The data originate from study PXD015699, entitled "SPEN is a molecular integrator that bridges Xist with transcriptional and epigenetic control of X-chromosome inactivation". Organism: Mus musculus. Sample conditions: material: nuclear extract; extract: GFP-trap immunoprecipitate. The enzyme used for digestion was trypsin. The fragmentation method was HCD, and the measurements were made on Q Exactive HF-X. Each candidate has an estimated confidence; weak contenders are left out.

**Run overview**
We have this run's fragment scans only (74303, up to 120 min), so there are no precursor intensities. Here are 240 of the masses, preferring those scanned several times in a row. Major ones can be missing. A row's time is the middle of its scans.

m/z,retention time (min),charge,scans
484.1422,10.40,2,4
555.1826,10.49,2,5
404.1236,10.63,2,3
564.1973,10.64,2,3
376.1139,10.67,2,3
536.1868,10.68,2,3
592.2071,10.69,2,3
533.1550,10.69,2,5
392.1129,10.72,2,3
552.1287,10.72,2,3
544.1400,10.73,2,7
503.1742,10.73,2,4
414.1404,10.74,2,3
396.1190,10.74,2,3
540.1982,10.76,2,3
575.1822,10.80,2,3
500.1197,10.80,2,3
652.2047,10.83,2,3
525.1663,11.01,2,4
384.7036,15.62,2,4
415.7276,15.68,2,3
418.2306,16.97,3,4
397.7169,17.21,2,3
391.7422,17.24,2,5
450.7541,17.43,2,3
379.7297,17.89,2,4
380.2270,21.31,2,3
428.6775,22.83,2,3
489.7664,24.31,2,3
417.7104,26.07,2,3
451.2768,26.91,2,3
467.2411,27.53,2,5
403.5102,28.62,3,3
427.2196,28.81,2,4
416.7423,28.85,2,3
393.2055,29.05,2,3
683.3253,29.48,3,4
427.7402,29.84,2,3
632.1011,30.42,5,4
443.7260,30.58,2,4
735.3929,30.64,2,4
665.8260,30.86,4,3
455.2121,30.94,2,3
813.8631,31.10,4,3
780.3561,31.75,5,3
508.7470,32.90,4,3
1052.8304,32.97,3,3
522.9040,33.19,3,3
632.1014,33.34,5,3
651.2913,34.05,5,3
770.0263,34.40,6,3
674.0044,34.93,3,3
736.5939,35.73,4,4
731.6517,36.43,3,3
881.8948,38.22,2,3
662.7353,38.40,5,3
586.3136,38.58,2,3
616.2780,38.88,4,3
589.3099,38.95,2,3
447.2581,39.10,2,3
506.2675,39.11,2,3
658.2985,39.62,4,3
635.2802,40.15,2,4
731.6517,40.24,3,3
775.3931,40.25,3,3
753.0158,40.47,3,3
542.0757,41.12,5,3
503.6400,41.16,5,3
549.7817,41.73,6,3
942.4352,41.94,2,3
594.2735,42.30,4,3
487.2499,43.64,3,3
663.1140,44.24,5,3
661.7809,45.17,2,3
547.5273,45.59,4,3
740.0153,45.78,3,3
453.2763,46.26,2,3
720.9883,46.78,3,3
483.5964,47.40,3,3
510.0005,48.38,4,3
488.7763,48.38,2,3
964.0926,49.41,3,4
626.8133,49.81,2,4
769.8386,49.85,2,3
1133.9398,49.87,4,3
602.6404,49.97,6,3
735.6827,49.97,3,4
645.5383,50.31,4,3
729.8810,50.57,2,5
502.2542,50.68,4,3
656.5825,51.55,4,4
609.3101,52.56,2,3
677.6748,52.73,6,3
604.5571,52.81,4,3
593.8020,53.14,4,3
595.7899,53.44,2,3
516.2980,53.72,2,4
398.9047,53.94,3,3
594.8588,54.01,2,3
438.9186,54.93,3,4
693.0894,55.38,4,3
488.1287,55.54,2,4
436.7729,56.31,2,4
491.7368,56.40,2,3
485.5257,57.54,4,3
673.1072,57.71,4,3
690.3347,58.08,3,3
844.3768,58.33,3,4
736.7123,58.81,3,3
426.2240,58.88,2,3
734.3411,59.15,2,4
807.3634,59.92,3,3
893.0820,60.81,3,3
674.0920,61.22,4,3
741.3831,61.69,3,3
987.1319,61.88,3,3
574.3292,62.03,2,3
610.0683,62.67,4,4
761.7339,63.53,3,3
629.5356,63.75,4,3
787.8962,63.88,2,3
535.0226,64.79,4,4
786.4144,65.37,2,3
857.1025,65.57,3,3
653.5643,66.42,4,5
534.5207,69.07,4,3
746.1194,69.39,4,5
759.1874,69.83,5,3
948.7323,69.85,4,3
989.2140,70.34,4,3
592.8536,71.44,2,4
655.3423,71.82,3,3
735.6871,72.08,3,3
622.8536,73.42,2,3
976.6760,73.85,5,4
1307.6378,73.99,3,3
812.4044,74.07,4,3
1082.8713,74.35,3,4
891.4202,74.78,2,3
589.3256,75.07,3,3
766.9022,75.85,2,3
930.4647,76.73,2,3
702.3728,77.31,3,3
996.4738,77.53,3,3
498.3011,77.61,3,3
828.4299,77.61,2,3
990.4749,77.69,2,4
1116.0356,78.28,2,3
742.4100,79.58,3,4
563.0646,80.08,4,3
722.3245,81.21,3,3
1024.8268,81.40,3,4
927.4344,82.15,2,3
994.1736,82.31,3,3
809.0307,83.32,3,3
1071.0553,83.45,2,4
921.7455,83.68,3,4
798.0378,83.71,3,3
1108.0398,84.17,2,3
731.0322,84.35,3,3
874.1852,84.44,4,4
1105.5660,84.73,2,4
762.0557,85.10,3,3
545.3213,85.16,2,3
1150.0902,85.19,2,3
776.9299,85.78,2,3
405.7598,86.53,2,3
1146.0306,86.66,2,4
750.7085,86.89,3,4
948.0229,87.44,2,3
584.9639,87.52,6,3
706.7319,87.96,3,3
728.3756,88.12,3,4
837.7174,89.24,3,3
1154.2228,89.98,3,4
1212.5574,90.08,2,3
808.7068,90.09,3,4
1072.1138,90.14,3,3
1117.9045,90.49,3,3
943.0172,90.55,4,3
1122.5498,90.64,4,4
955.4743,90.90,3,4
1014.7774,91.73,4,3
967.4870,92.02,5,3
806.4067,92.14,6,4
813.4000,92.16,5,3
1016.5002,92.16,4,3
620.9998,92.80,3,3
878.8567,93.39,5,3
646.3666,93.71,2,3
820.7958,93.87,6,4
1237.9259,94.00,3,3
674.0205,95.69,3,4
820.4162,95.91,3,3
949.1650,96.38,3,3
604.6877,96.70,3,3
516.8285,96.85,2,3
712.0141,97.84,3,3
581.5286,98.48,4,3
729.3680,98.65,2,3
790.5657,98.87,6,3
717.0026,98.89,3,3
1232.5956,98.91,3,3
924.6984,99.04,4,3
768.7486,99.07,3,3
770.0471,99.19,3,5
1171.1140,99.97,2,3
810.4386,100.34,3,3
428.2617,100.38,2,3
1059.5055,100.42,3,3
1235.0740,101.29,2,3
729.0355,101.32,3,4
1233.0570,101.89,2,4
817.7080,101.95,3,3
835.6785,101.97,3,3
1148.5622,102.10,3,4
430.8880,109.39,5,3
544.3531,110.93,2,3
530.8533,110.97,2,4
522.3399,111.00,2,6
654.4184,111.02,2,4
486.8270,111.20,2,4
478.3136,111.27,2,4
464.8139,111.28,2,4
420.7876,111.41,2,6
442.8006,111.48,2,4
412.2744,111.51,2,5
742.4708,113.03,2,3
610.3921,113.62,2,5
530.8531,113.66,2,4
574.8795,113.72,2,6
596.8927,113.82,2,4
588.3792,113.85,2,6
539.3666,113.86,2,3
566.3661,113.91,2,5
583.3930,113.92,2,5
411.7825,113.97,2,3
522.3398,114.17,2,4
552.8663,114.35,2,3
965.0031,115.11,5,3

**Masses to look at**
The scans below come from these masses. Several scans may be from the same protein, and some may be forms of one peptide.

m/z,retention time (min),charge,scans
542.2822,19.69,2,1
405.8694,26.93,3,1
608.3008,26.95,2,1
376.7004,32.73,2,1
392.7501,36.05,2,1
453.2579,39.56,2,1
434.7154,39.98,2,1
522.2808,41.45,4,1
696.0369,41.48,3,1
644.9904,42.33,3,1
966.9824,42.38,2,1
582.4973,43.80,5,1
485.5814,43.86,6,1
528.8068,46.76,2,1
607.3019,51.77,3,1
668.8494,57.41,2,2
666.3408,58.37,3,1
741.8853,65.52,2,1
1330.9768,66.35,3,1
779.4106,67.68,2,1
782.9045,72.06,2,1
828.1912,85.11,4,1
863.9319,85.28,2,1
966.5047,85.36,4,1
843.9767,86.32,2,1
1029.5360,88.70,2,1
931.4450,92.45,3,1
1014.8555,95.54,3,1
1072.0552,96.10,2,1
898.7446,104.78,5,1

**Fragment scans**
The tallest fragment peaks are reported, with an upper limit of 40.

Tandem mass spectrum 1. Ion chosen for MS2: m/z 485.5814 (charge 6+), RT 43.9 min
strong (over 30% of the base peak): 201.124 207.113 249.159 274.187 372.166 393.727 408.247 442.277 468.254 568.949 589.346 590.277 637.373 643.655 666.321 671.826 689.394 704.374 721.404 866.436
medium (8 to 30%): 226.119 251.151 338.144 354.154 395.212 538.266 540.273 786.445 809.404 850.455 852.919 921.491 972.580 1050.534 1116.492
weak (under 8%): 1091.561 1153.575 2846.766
Matched peaks: 442.28 y(4) | 589.35 y(5) +F | 704.37 y(6) +D | 1153.58 y(10) | 852.92 y(15)^2+ | 568.95 y(15)^3+ | 1050.53 y(19)^2+ | 201.12 b(2) +SL | 538.27 b(5) +EAH | 866.44 b(9) | 226.12 int. AGP | 338.14 int. EAH
Match: SLEAHLSAGPQLSNGHRPNTHDFPLGR [90%]
Protein: Krueppel-like factor 4 (Klf4, Q60793)

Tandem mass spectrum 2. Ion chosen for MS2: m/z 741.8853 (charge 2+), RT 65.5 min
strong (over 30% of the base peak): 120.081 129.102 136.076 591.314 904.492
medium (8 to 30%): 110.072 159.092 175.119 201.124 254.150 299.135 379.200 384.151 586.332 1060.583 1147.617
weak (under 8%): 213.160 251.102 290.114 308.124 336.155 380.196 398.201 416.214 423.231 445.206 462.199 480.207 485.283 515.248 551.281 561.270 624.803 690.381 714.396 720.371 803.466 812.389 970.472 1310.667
Matched peaks: 175.12 y(1) +R | 904.49 y(8) | 1060.58 y(10) +GV | 1147.62 y(11) +S | 1310.67 y(12) +Y | 336.16 b(3) +TAY | 480.21 b(5) +SG | 462.20 b(5)-H2O | 561.27 b(6)-H2O | 201.12 int. LS | 251.10 int. YS | 254.15 int. GVP | 290.11 int. YSG-H2O | 308.12 int. YSG | 136.08 Y immonium
Match: TAYSGVPMTILSSR [90%]
Protein: Fanconi anemia group J protein homolog (Brip1, Q5SXJ3)

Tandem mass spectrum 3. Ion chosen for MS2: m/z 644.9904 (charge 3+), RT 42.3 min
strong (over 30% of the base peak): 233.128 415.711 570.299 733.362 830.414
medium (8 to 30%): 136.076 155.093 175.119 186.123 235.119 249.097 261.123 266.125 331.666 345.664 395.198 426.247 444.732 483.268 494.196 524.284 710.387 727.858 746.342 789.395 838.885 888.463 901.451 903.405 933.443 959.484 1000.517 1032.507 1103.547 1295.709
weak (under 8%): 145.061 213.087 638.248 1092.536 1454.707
Matched peaks: 175.12 y(1) +R | 426.25 y(4) +GPP | 483.27 y(5) +G | 570.30 y(6) +S | 733.36 y(7) +Y | 830.41 y(8) +P | 415.71 y(8)^2+ | 901.45 y(9) +A | 1000.52 y(10) +V | 1295.71 y(13) +PVV | 145.06 b(2) +GS | 638.25 b(7) | 933.44 b(10) +PVV | 1032.51 b(11) +V | 1103.55 b(12) +A | 213.09 int. PD | 233.13 int. PY-CO | 235.12 int. HP | 261.12 int. PY | 494.20 int. PDGSH | 136.08 Y immonium
Match: GSPDGSHPVVVAPYSGGPPR [99%]
Protein: Krueppel-like factor 4 (Klf4, Q60793)

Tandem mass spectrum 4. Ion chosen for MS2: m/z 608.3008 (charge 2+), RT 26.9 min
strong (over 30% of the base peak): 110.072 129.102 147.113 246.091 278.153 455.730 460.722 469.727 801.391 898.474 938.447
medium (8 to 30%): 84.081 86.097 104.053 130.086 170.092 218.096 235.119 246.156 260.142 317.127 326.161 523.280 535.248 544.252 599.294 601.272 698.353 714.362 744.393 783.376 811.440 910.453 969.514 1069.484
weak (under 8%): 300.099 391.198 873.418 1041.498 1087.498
Matched peaks: 147.11 y(1) +K | 278.15 y(2) +M | 873.42 y(7) | 601.27 b(4) | 714.36 b(5) +L | 801.39 b(6) +S | 938.45 b(7) +H | 469.73 b(7)^2+ | 1069.48 b(8) +M | 535.25 b(8)^2+ | 129.10 y(1)-H2O | 130.09 y(1)-NH3 | 260.14 y(2)-H2O | 326.16 b(2)-NH3 | 783.38 b(6)-H2O | 460.72 b(7)-H2O^2+ | 910.45 a(7) | 1041.50 a(8) | 599.29 precursor-H2O^2+ | 84.08 K-NH3 immonium | 86.10 L/I immonium | 104.05 M immonium | 110.07 H immonium
Match: WREELSHMK [99%]
Protein: Krueppel-like factor 4 (Klf4, Q60793)

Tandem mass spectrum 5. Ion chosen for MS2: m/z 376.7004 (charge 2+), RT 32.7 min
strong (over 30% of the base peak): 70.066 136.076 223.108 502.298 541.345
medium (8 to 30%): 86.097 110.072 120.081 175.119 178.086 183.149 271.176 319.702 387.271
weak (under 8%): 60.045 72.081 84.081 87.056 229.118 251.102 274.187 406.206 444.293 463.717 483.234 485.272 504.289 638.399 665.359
Matched peaks: 502.30 y(5) | 665.36 y(6) +Y | 251.10 b(2) +SY | 485.27 y(5)-NH3 | 60.05 a(1) | 223.11 a(2) | 84.08 K-NH3 immonium | 86.10 L/I immonium | 87.06 N immonium | 136.08 Y immonium
Match: SYALNGK [75%]; alternatively another sequence or form [25%]
Protein: Regulator of microtubule dynamics protein 3 (Rmdn3, Q3UJU9), if the peptide is right

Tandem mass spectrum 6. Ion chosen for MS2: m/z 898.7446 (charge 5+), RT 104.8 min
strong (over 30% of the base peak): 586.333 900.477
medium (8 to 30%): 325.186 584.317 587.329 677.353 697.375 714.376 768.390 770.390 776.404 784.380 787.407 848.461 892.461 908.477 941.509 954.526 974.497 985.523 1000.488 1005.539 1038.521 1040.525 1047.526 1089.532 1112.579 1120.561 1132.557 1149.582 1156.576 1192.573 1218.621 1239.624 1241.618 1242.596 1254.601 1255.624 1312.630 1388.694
Matched peaks: none made
Match: no confident match

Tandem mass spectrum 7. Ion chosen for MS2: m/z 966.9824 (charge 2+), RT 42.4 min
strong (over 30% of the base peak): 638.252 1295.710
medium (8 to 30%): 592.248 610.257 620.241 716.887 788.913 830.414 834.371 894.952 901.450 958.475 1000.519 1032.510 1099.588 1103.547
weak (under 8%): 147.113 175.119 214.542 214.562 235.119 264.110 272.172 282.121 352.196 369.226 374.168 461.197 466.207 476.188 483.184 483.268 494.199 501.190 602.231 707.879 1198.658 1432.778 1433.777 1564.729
Same neutral mass as scan 3, in a different charge state and at about the same time. Recurring here: scan 3's b(11), b(12), y(1), y(5), y(8), y(9), y(10) and y(13).
Matched peaks: 175.12 y(1) +R | 272.17 y(2) +P | 369.23 y(3) +P | 483.27 y(5) +GG | 830.41 y(8) +PYS | 901.45 y(9) +A | 1000.52 y(10) +V | 1099.59 y(11) +V | 1198.66 y(12) +V | 1295.71 y(13) +P | 1432.78 y(14) +H | 716.89 y(14)^2+ | 788.91 y(16)^2+ +GS | 894.95 y(18)^2+ +PD | 501.19 b(6) | 638.25 b(7) +H | 834.37 b(9) +PV | 1032.51 b(11) +VV | 1103.55 b(12) +A | 1564.73 b(17) | 352.20 y(3)-NH3 | 707.88 y(14)-H2O^2+ | 483.18 b(6)-H2O | 620.24 b(7)-H2O | 610.26 a(7) | 958.48 precursor-NH3^2+ | 235.12 int. HP | 264.11 int. GSH-H2O | 282.12 int. GSH | 494.20 int. PDGSH | 1433.78 y(14) M+1
Match: GSPDGSHPVVVAPYSGGPPR [99%]
Protein: Krueppel-like factor 4 (Klf4, Q60793)

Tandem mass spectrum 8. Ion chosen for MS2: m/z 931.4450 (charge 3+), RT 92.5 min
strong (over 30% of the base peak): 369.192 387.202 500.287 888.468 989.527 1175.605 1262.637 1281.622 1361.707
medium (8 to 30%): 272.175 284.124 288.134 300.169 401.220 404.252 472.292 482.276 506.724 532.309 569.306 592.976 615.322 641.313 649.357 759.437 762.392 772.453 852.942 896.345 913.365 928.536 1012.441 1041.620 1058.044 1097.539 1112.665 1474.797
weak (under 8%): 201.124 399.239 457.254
Matched peaks: 457.25 y(5) | 615.32 y(7) +AS | 762.39 y(8) +F | 1097.54 y(11) +FST | 1281.62 y(13) +PS | 641.31 y(13)^2+ | 913.37 b(9) | 1012.44 b(10) +V | 896.35 b(9)-NH3
Match: QPPGESDMAVSDALLPSFSTFASGPAGR [90%]
Protein: Krueppel-like factor 4 (Klf4, Q60793)
Apparently also in the isolation window: VTWLVSWTENIQGSIK (2+, m/z 930.99): 201.12 b(2) | 387.20 b(3) | 404.25 y(4) | 500.29 b(4) | 532.31 y(5) | 759.44 y(7) | 989.53 y(9) | 1175.61 y(10) | 1262.64 y(11) | 1361.71 y(12) | 1474.80 y(13)

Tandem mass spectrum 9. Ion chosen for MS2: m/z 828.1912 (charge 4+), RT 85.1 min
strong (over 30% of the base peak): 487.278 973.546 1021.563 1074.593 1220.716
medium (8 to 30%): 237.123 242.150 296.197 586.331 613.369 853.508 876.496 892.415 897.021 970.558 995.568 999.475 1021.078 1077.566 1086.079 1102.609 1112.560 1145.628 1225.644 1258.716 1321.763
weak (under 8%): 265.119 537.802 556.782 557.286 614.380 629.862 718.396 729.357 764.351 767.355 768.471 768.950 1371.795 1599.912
Matched peaks: 613.37 y(5) | 995.57 y(8) +PWV | 1220.72 y(10) +PK | 1321.76 y(11) +T | 853.51 y(15)^2+ | 897.02 y(16)^2+ +S | 970.56 y(17)^2+ +F | 1021.08 y(18)^2+ +T | 1102.61 y(19)^2+ +Y | 764.35 b(7) | 892.42 b(9) +AG | 242.15 int. AGL | 296.20 int. VPV
Match: KQATYGDAGLTYTFSGLTLTPKPWVPVLER [90%]
Protein: DNA oxidative demethylase ALKBH2 (Alkbh2, Q6P6J4)
Apparently also in the isolation window: LSIQDNNVDLILATPPFSRLEK (3+, m/z 828.46): 876.50 y(7) | 973.55 y(8) | 999.48 b(9) | 1074.59 y(9) | 1112.56 b(10) | 1145.63 y(10) | 1225.64 b(11) | 1258.72 y(11) | 1371.80 y(12) | 1599.91 y(14)

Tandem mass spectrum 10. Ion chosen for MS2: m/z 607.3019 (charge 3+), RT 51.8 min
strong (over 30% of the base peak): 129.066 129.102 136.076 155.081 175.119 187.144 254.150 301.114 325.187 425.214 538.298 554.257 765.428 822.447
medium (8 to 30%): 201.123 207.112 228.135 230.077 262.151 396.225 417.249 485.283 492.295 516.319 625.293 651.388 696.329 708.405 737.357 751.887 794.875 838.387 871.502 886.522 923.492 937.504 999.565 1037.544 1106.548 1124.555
Matched peaks: 175.12 y(1) +R | 262.15 y(2) +S | 425.21 y(3) +Y | 538.30 y(4) +L | 651.39 y(5) +L | 708.41 y(6) +G | 765.43 y(7) +G | 822.45 y(8) +G | 923.49 y(9) +T | 1037.54 y(10) +N | 129.07 b(2) +AG | 301.11 b(4) +GD | 554.26 b(7) +PGV | 625.29 b(8) +A | 696.33 b(9) +A | 1106.55 y(11)-H2O | 751.89 y(16)-NH3^2+ | 155.08 int. PG | 228.14 int. GVA | 230.08 int. GGD | 254.15 int. PGV | 325.19 int. PGVA | 396.23 int. PGVAA | 136.08 Y immonium
Match: AGGDPGVAASNTGGGLLYSR [99%]
Protein: Krueppel-like factor 4 (Klf4, Q60793)

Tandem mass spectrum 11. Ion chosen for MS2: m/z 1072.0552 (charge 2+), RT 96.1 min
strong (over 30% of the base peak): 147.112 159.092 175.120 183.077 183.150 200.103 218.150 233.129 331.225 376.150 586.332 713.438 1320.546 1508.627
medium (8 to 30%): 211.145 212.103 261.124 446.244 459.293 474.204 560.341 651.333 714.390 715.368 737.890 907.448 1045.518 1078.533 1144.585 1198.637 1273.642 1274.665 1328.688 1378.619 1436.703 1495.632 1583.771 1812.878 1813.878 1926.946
Matched peaks: 147.11 y(1) +K | 218.15 y(2) +A | 459.29 y(5) +GAL | 560.34 y(6) +T | 1045.52 b(8) | 1273.64 b(10) +VE | 1436.70 b(11) +Y | 1583.77 b(12) +F | 1812.88 b(15) +TGA | 1813.88 b(15) M+1
Match: IFRELEQEVEYFTGALAK [99%]
Protein: DNA oxidative demethylase ALKBH2 (Alkbh2, Q6P6J4)

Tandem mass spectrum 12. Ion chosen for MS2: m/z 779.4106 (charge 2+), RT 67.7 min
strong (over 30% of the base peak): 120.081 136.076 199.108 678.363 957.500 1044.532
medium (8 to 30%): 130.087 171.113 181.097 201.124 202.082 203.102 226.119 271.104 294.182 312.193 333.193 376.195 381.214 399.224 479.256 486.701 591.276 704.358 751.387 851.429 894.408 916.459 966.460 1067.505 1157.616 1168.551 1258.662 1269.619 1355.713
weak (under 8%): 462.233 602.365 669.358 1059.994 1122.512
Matched peaks: 376.20 y(3) +NSR | 602.37 y(5) +LL | 957.50 y(8) +PEE | 479.26 y(8)^2+ | 1044.53 y(9) +S | 1157.62 y(10) +L | 1258.66 y(11) +T | 1355.71 y(12) +P | 678.36 y(12)^2+ | 203.10 b(2) +TT | 669.36 y(12)-H2O^2+ | 294.18 int. PTL-H2O | 312.19 int. PTL | 399.22 int. PTLS
Match: TTPTLSPEELLNSR [99%]
Protein: Krueppel-like factor 4 (Klf4, Q60793)

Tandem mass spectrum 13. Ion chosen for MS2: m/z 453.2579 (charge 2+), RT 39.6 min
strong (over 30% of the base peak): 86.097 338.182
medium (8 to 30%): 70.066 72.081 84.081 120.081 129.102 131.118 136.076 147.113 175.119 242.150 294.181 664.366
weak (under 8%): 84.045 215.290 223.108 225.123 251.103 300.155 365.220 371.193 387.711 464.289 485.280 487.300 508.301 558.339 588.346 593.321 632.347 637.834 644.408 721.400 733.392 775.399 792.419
Matched peaks: 147.11 y(1) +K | 294.18 y(2) +F | 365.22 y(3) +A | 464.29 y(4) +V | 593.32 y(5) +E | 664.37 y(6) +A | 792.42 y(7) +Q | 242.15 b(2) +LQ | 129.10 y(1)-H2O | 775.40 y(7)-NH3 | 387.71 y(7)-H2O^2+ | 225.12 b(2)-NH3 | 300.16 int. AEV | 371.19 int. AEVA | 72.08 V immonium | 84.05 E-H2O immonium | 84.08 K-NH3 immonium | 86.10 L/I immonium | 120.08 F immonium
Match: LQAEVAFK [99%]
Protein: PAN2-PAN3 deadenylation complex catalytic subunit Pan2 (Pan2, Q8BGF7)

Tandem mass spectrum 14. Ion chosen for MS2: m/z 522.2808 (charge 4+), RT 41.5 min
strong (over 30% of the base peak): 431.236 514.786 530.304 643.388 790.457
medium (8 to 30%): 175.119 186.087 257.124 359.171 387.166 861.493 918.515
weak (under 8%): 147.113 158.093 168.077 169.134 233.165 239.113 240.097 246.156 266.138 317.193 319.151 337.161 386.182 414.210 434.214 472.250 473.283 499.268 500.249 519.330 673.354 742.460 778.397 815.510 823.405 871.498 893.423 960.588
Matched peaks: 147.11 y(1) +K | 778.40 y(6) | 893.42 y(7) +D | 673.35 y(11)^2+ | 337.16 b(3) +HAQ | 434.21 b(4) +P | 266.14 b(5)^2+ +P | 319.15 b(3)-H2O
Match: HAQPPPLPVQKDPELYEK [90%]
Protein: SR-related and CTD-associated factor 8 (Scaf8, Q6DID3)

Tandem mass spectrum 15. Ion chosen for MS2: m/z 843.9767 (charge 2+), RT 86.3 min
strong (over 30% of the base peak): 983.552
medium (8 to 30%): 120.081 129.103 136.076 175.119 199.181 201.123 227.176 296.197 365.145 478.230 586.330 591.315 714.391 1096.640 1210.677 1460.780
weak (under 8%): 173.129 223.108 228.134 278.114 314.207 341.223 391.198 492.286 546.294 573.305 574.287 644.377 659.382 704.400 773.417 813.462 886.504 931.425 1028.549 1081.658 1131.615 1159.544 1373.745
Matched peaks: 175.12 y(1) +R | 644.38 y(5) | 773.42 y(6) +E | 886.50 y(7) +L | 983.55 y(8) +P | 492.29 y(8)^2+ | 1096.64 y(9) +L | 1210.68 y(10) +N | 1373.75 y(11) +Y | 1460.78 y(12) +S | 227.18 b(2) +IL | 314.21 b(3) +S | 591.32 b(5) +YN | 704.40 b(6) +L | 296.20 b(3)-H2O | 573.31 b(5)-H2O | 574.29 b(5)-NH3 | 199.18 a(2) | 173.13 int. LS-CO | 201.12 int. LS | 228.13 int. NL | 278.11 int. YN | 365.15 int. SYN | 391.20 int. YNL | 478.23 int. LSYN | 136.08 Y immonium
Match: ILSYNLPLELENLR [99%]
Protein: Choline kinase alpha (Chka, O54804)

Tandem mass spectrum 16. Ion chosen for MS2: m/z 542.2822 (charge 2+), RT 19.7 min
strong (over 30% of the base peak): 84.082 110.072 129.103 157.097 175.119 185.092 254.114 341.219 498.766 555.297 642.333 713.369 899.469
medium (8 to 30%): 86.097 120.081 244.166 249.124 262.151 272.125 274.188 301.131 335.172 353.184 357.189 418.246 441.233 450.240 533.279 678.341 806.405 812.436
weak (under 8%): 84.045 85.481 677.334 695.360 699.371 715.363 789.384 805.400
Matched peaks: 175.12 y(1) +R | 262.15 y(2) +S | 418.25 y(4) +GV | 555.30 y(5) +H | 642.33 y(6) +S | 713.37 y(7) +A | 357.19 y(7)^2+ | 812.44 y(8) +V | 899.47 y(9) +S | 450.24 y(9)^2+ | 498.77 y(10)^2+ +P | 185.09 b(2) +SP | 272.13 b(3) +S | 695.36 y(7)-H2O | 441.23 y(9)-H2O^2+ | 254.11 b(3)-H2O | 353.18 b(4)-H2O | 157.10 a(2) | 533.28 precursor-H2O^2+ | 110.07 H immonium
Match: SPSVASHGVSR [99%]
Protein: Fanconi anemia group J protein homolog (Brip1, Q5SXJ3)

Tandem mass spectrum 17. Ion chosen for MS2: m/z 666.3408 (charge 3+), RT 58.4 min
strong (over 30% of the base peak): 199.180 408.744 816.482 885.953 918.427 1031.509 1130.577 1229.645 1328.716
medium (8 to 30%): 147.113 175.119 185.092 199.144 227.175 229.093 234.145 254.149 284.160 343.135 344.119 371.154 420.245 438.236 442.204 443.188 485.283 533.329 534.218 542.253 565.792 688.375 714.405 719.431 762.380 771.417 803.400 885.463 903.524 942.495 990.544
Matched peaks: 147.11 y(1) +K | 234.15 y(2) +S | 420.25 y(4) +SV | 533.33 y(5) +I | 719.43 y(7) +SV | 816.48 y(8) +P | 408.74 y(8)^2+ | 903.52 y(9) +S | 990.54 y(10) +S | 762.38 y(15)^2+ | 254.15 b(3)-H2O | 284.16 int. PSV | 371.15 int. PGSE | 534.22 int. PGSEY
Match: ASLTTPGSEYSSPSVISVSK [90%]
Protein: Krueppel-like factor 4 (Klf4, Q60793)

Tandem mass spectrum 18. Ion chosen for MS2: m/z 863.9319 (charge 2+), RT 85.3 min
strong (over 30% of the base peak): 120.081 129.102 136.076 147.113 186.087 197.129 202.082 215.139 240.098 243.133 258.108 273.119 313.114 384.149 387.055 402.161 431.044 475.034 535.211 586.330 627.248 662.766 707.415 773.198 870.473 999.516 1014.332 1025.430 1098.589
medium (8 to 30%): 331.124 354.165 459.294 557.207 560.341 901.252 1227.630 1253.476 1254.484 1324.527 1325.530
Compared with scan 11, the neutral mass is about 416.25 Da lighter. Shared peaks include scan 11's y(1), y(5) and y(6).
Matched peaks: 147.11 y(1) +K | 459.29 y(5) | 560.34 y(6) +T | 707.42 y(7) +F | 870.47 y(8) +Y | 999.52 y(9) +E | 1098.59 y(10) +V | 1227.63 y(11) +E | 243.13 b(2) +EL | 129.10 y(1)-H2O | 354.17 b(3)-H2O | 215.14 a(2) | 120.08 F immonium | 136.08 Y immonium
Match: ELEQEVEYFTGALAK [99%]
Protein: DNA oxidative demethylase ALKBH2 (Alkbh2, Q6P6J4)

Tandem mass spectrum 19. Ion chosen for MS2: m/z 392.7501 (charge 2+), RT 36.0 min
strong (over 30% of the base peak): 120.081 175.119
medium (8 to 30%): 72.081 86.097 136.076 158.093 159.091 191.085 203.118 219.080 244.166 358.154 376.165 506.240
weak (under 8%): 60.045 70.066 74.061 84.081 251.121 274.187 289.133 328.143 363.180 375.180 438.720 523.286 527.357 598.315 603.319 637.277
Matched peaks: 244.17 y(2) +PK | 527.36 y(5) +LAV | 74.06 a(1) | 70.07 P immonium | 72.08 V immonium | 84.08 K-NH3 immonium | 86.10 L/I immonium
Match: TGVLAVPK [90%]
Protein: Fanconi anemia group J protein homolog (Brip1, Q5SXJ3)

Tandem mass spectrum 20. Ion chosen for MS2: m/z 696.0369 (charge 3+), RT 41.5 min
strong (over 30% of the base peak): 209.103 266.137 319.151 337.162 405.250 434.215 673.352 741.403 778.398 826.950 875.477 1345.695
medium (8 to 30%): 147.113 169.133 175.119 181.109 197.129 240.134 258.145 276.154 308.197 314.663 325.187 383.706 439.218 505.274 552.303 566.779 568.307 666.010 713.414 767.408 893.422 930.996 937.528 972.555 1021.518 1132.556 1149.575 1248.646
Same neutral mass as scan 14, in a different charge state and at about the same time. Recurring here: that scan's b(3), b(4), b(5)^2+, y(1), y(6), y(7) and y(11)^2+.
Matched peaks: 147.11 y(1) +K | 276.15 y(2) +E | 439.22 y(3) +Y | 552.30 y(4) +L | 778.40 y(6) +PE | 893.42 y(7) +D | 1021.52 y(8) +K | 1149.58 y(9) +Q | 1248.65 y(10) +V | 1345.70 y(11) +P | 673.35 y(11)^2+ | 826.95 y(14)^2+ +PPL | 875.48 y(15)^2+ +P | 209.10 b(2) +HA | 337.16 b(3) +Q | 434.22 b(4) +P | 266.14 b(5)^2+ +P | 314.66 b(6)^2+ +P | 741.40 b(7) +L | 937.53 b(9) +PV | 258.15 y(2)-H2O | 1132.56 y(9)-NH3 | 566.78 y(9)-NH3^2+ | 931.00 y(16)-NH3^2+ | 319.15 b(3)-H2O | 181.11 a(2) | 169.13 int. PV-CO | 197.13 int. PV | 308.20 int. PPL | 325.19 int. PVQ | 405.25 int. PPPL | 568.31 int. PVQKD
Match: HAQPPPLPVQKDPELYEK [99%]
Protein: SR-related and CTD-associated factor 8 (Scaf8, Q6DID3)

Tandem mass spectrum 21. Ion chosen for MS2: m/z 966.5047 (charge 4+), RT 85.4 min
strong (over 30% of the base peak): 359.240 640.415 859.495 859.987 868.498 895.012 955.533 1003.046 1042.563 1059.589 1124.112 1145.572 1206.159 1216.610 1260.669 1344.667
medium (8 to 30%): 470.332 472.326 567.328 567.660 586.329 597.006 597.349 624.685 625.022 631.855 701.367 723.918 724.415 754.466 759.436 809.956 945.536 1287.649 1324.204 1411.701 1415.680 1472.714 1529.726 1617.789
Matched peaks: 359.24 y(3) +LAR | 472.33 y(4) +L | 640.42 y(6) +PA | 754.47 y(7) +N | 868.50 y(8) +N | 955.53 y(9) +S | 1042.56 y(10) +S | 1145.57 y(11) +C | 1216.61 y(12) +A | 1287.65 y(13) +A | 1344.67 y(14) +G | 1472.71 y(16) +GA | 631.86 b(11)^2+ | 723.92 b(13)^2+ +LA | 759.44 b(14)^2+ +A | 809.96 b(15)^2+ +T | 859.50 b(16)^2+ +V | 895.01 b(17)^2+ +A | 597.01 b(17)^3+ | 945.54 b(18)^2+ +T | 1003.05 b(19)^2+ +D | 1059.59 b(20)^2+ +L | 1124.11 b(21)^2+ +E | 1324.20 b(27)^2+ | 724.42 b(13)^2+ M+1
Match: RLPPLPGRPYDLAATVATDLESGGAGAACSSNNPALLAR [99%]
Protein: Krueppel-like factor 4 (Klf4, Q60793)

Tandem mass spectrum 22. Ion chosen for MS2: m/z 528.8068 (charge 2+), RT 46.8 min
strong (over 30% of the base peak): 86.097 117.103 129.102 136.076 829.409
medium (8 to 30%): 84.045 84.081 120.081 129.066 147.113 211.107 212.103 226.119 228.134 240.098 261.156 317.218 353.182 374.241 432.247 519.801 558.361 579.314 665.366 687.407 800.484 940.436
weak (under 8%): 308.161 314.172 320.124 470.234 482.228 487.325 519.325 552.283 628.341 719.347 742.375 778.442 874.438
Matched peaks: 147.11 y(1) +K | 261.16 y(2) +N | 374.24 y(3) +L | 487.33 y(4) +L | 558.36 y(5) +A | 687.41 y(6) +E | 800.48 y(7) +L | 129.10 y(1)-H2O | 240.10 b(2)-NH3 | 353.18 b(3)-NH3 | 482.23 b(4)-NH3 | 552.28 b(5)-H2O | 665.37 b(6)-H2O | 778.44 b(7)-H2O | 519.80 precursor-H2O^2+ | 314.17 int. LEA | 84.05 E-H2O immonium | 84.08 K-NH3 immonium | 86.10 L/I immonium
Match: QQLEALLNK [99%]
Protein: N-alpha-acetyltransferase 38, NatC auxiliary subunit (Naa38, Q9D2U5)
Apparently also in the isolation window: VQSYFDGIK (2+, m/z 528.77): 228.13 b(2) | 317.22 y(3) | 432.25 y(4) | 579.31 y(5) | 742.38 y(6) | 829.41 y(7)

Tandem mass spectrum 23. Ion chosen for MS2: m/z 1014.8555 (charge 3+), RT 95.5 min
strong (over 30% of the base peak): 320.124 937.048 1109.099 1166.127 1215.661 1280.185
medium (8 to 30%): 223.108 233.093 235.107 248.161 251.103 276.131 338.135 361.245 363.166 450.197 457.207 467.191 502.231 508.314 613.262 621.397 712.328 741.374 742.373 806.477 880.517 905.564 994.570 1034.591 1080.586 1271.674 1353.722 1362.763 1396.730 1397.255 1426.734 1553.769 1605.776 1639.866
Matched peaks: 248.16 y(2) +TK | 361.25 y(3) +L | 508.31 y(4) +F | 621.40 y(5) +L | 1034.59 y(9) | 1362.76 y(12) +QSL | 880.52 y(15)^2+ +RQI | 937.05 y(16)^2+ +I | 994.57 y(17)^2+ +D | 1080.59 y(19)^2+ +GD | 1109.10 y(20)^2+ +G | 1166.13 y(21)^2+ +N | 1215.66 y(22)^2+ +V | 1396.73 y(25)^2+ +SFQ | 251.10 b(2) +YS | 338.14 b(3) +S | 613.26 b(5) +FQ | 712.33 b(6) +V | 233.09 b(2)-H2O | 320.12 b(3)-H2O | 467.19 b(4)-H2O | 223.11 a(2) | 235.11 int. SF | 363.17 int. SFQ | 450.20 int. SSFQ
Match: YSSFQVNGGDDIRQIQSLENGILFLTK [99%]
Protein: PAN2-PAN3 deadenylation complex catalytic subunit Pan2 (Pan2, Q8BGF7)

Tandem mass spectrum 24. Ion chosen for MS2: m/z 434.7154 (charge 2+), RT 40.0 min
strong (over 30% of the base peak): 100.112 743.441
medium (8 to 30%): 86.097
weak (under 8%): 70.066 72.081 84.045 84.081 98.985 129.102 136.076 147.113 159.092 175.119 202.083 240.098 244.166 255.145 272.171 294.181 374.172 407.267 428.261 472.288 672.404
Matched peaks: 147.11 y(1) +K | 294.18 y(2) +F | 407.27 y(3) +I | 202.08 b(2) +SN | 129.10 y(1)-H2O | 84.05 E-H2O immonium | 84.08 K-NH3 immonium | 86.10 L/I immonium
Match: SNMEIFK [90%]
Protein: Protein SDA1 homolog (Sdad1, Q80UZ2)

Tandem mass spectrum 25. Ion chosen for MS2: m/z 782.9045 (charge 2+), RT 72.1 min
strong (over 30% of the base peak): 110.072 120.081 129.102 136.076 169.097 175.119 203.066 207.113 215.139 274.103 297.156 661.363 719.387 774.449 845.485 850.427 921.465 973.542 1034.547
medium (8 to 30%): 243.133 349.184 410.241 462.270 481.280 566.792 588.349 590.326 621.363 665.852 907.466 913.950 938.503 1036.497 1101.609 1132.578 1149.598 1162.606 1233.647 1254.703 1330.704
Matched peaks: 175.12 y(1) +R | 588.35 y(5) | 719.39 y(6) +M | 850.43 y(7) +M | 921.47 y(8) +A | 1034.55 y(9) +L | 1162.61 y(10) +Q | 1233.65 y(11) +A | 1330.70 y(12) +P | 665.85 y(12)^2+ | 207.11 a(2) | 297.16 int. PAQ | 410.24 int. PAQL | 481.28 int. PAQLA | 136.08 Y immonium
Match: AYPAQLAMMNSIVR [99%]
Protein: Fanconi anemia group J protein homolog (Brip1, Q5SXJ3)
Apparently also in the isolation window: SDALETLGFLNHYQM(+15.99)KNPNGPYPYTLK (4+, m/z 782.63): 203.07 b(2) | 274.10 b(3) | 621.36 y(5) | 938.50 y(8) | 1149.60 y(10)

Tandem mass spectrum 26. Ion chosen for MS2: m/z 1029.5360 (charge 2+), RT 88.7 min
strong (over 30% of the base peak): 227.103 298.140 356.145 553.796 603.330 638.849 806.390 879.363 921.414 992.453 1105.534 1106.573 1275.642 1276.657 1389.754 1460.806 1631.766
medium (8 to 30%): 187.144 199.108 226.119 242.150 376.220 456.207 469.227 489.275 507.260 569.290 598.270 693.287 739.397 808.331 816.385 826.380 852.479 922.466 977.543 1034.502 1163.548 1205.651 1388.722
Matched peaks: 808.33 y(8) | 879.36 y(9) +A | 992.45 y(10) +L | 1105.53 y(11) +I | 1275.64 y(13) +GL | 1388.72 y(14) +L | 922.47 y(19)^2+ | 187.14 a(2) | 242.15 int. ALG | 298.14 int. PEA | 456.21 int. PEASA | 569.29 int. PEASAL | 1276.66 y(13) M+1
Match: TIPEASALGLILADSDEASGK [90%]
Protein: PAN2-PAN3 deadenylation complex catalytic subunit Pan2 (Pan2, Q8BGF7)

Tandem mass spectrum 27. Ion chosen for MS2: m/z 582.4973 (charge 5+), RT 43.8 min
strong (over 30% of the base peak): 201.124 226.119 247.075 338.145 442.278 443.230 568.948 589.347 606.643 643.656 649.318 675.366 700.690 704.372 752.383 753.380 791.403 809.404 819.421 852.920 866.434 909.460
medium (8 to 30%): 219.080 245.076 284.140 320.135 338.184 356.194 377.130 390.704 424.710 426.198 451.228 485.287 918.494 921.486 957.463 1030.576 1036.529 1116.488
Same neutral mass as scan 1, in a different charge state and at about the same time. Shared peaks include scan 1's b(2), b(9), y(4), y(5), y(6), y(15)^2+ and y(15)^3+.
Matched peaks: 442.28 y(4) | 589.35 y(5) +F | 704.37 y(6) +D | 752.38 y(13)^2+ | 852.92 y(15)^2+ +SN | 568.95 y(15)^3+ | 909.46 y(16)^2+ +L | 606.64 y(16)^3+ | 700.69 y(19)^3+ +GPQ | 753.38 y(21)^3+ +SA | 201.12 b(2) +SL | 809.40 b(8) | 866.43 b(9) +G | 791.40 b(8)-H2O | 424.71 b(9)-H2O^2+ | 226.12 int. PQ | 320.14 int. EAH-H2O | 338.15 int. EAH | 338.18 int. HLS | 451.23 int. LEAH
Match: SLEAHLSAGPQLSNGHRPNTHDFPLGR [90%]
Protein: Krueppel-like factor 4 (Klf4, Q60793)

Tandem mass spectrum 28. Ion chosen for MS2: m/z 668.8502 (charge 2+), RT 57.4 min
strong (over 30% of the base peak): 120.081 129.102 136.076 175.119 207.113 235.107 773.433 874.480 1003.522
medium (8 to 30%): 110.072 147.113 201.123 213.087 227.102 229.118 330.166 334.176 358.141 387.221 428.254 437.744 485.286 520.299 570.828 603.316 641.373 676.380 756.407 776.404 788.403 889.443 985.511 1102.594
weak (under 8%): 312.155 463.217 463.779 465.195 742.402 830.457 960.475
Matched peaks: 175.12 y(1) +R | 676.38 y(6) | 773.43 y(7) +P | 387.22 y(7)^2+ | 874.48 y(8) +T | 437.74 y(8)^2+ | 1003.52 y(9) +E | 1102.59 y(10) +V | 235.11 b(2) +YA | 334.18 b(3) +V | 463.22 b(4) +E | 756.41 y(7)-NH3 | 985.51 y(9)-H2O | 207.11 a(2) | 201.12 int. VT | 229.12 int. VE | 312.16 int. VET-H2O | 330.17 int. VET | 136.08 Y immonium
Match: YAVETPGVTIMR [99%]
Protein: PAN2-PAN3 deadenylation complex catalytic subunit Pan2 (Pan2, Q8BGF7)

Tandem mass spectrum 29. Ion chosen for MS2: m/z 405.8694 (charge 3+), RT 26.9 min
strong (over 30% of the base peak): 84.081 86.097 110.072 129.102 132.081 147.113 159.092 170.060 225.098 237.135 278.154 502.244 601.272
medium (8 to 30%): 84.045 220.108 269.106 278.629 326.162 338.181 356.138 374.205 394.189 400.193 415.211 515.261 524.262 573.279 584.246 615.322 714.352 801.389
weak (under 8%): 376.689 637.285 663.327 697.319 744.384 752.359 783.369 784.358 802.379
The same neutral mass as scan 4, at another charge and at about the same time. The peaks in common include that scan's b(4), b(5), b(6), y(1) and y(2).
Matched peaks: 147.11 y(1) +K | 278.15 y(2) +M | 415.21 y(3) +H | 502.24 y(4) +S | 515.26 y(8)^2+ | 601.27 b(4) | 714.35 b(5) +L | 801.39 b(6) +S | 129.10 y(1)-H2O | 326.16 b(2)-NH3 | 584.25 b(4)-NH3 | 784.36 b(6)-NH3 | 573.28 a(4) | 400.19 precursor-NH3^3+ | 225.10 int. SH | 269.11 int. HM | 338.18 int. LSH | 356.14 int. SHM | 84.05 E-H2O immonium | 84.08 K-NH3 immonium | 86.10 L/I immonium | 110.07 H immonium | 159.09 W immonium
Match: WREELSHMK [99%]
Protein: Krueppel-like factor 4 (Klf4, Q60793)

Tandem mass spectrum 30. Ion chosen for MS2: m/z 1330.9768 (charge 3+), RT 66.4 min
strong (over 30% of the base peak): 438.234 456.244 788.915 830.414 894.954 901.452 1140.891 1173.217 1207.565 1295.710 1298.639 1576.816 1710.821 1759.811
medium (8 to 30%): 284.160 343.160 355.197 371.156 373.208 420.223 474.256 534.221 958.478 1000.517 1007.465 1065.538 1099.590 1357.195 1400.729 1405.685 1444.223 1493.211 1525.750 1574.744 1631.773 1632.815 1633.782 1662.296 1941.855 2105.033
Against scan 7, this peptide measures about 2057.96 Da heavier. The peaks in common include scan 7's y(8), y(9), y(10), y(11), y(13), y(16)^2+ and y(18)^2+.
Matched peaks: 830.41 y(8) | 901.45 y(9) +A | 1000.52 y(10) +V | 1099.59 y(11) +V | 1295.71 y(13) +PV | 1576.82 y(16) +GSH | 788.92 y(16)^2+ | 894.95 y(18)^2+ +PD | 1405.69 y(28)^2+ | 1710.82 y(34)^2+ | 373.21 b(4) | 474.26 b(5) +T | 1007.47 b(10) | 1065.54 y(22)-H3PO4^2+ | 355.20 b(4)-H2O | 456.24 b(5)-H2O | 2105.03 b(22)-H3PO4 | 284.16 int. PSV | 343.16 int. TPGS | 371.16 int. PGSE | 534.22 int. PGSEY
Match: ASLTTPGSEYSSPSVISVSKGS(+79.97)PDGSHPVVVAPYSGGPPR [60%]; alternatively ASLTTPGSEYSSPSVISVS(+79.97)KGSPDGSHPVVVAPYSGGPPR [20%]; alternatively another sequence or form [20%]
Positional isomers that this scan does not fully resolve.
Protein: Krueppel-like factor 4 (Klf4, Q60793), if the peptide is right

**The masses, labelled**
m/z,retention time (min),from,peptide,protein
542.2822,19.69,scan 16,SPSVASHGVSR,Brip1
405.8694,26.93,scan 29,WREELSHMK,Klf4
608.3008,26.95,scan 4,WREELSHMK,Klf4
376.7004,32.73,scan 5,SYALNGK (uncertain),"Rmdn3, if the peptide is right"
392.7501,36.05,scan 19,TGVLAVPK,Brip1
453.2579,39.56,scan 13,LQAEVAFK,Pan2
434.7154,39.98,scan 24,SNMEIFK,Sdad1
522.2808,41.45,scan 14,HAQPPPLPVQKDPELYEK,Scaf8
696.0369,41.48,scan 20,HAQPPPLPVQKDPELYEK,Scaf8
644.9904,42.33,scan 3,GSPDGSHPVVVAPYSGGPPR,Klf4
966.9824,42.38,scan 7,GSPDGSHPVVVAPYSGGPPR,Klf4
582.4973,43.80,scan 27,SLEAHLSAGPQLSNGHRPNTHDFPLGR,Klf4
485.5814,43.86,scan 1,SLEAHLSAGPQLSNGHRPNTHDFPLGR,Klf4
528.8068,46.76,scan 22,QQLEALLNK,Naa38
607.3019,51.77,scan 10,AGGDPGVAASNTGGGLLYSR,Klf4
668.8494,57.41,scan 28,YAVETPGVTIMR,Pan2
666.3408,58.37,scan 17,ASLTTPGSEYSSPSVISVSK,Klf4
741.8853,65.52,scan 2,TAYSGVPMTILSSR,Brip1
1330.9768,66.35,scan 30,ASLTTPGSEYSSPSVISVSKGS(+79.97)PDGSHPVVVAPYSGGPPR (uncertain),"Klf4, if the peptide is right"
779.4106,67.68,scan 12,TTPTLSPEELLNSR,Klf4
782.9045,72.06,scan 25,AYPAQLAMMNSIVR,Brip1
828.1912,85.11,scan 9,KQATYGDAGLTYTFSGLTLTPKPWVPVLER,Alkbh2
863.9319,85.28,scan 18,ELEQEVEYFTGALAK,Alkbh2
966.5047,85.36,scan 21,RLPPLPGRPYDLAATVATDLESGGAGAACSSNNPALLAR,Klf4
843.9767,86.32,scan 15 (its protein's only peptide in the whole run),ILSYNLPLELENLR,Chka (rests on one peptide)
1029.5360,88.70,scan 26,TIPEASALGLILADSDEASGK,Pan2
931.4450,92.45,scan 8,QPPGESDMAVSDALLPSFSTFASGPAGR,Klf4
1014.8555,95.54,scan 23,YSSFQVNGGDDIRQIQSLENGILFLTK,Pan2
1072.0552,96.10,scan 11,IFRELEQEVEYFTGALAK,Alkbh2
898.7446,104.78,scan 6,unknown,-

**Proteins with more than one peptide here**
- Scans 1, 3, 4, 7, 8, 10, 12, 17, 21, 27 and 29: 8 peptides of Krueppel-like factor 4 (Klf4, Q60793). These scans cover residues 3-30, 44-91, 153-172, 230-269, 287-313 and 319-332 of its 483 residues. Scan 30 may belong here too.
- Scans 2, 16, 19 and 25: 4 peptides of Fanconi anemia group J protein homolog (Brip1, Q5SXJ3). These scans cover residues 21-34, 269-282, 571-578 and 956-966 of its 1174 residues.
- Scans 9, 11 and 18: 3 peptides of DNA oxidative demethylase ALKBH2 (Alkbh2, Q6P6J4). These scans cover residues 59-76 and 89-118 of its 239 residues.
- Scans 13, 23, 26 and 28: 4 peptides of PAN2-PAN3 deadenylation complex catalytic subunit Pan2 (Pan2, Q8BGF7). These scans cover residues 108-134, 192-203, 585-605 and 752-759 of its 1200 residues.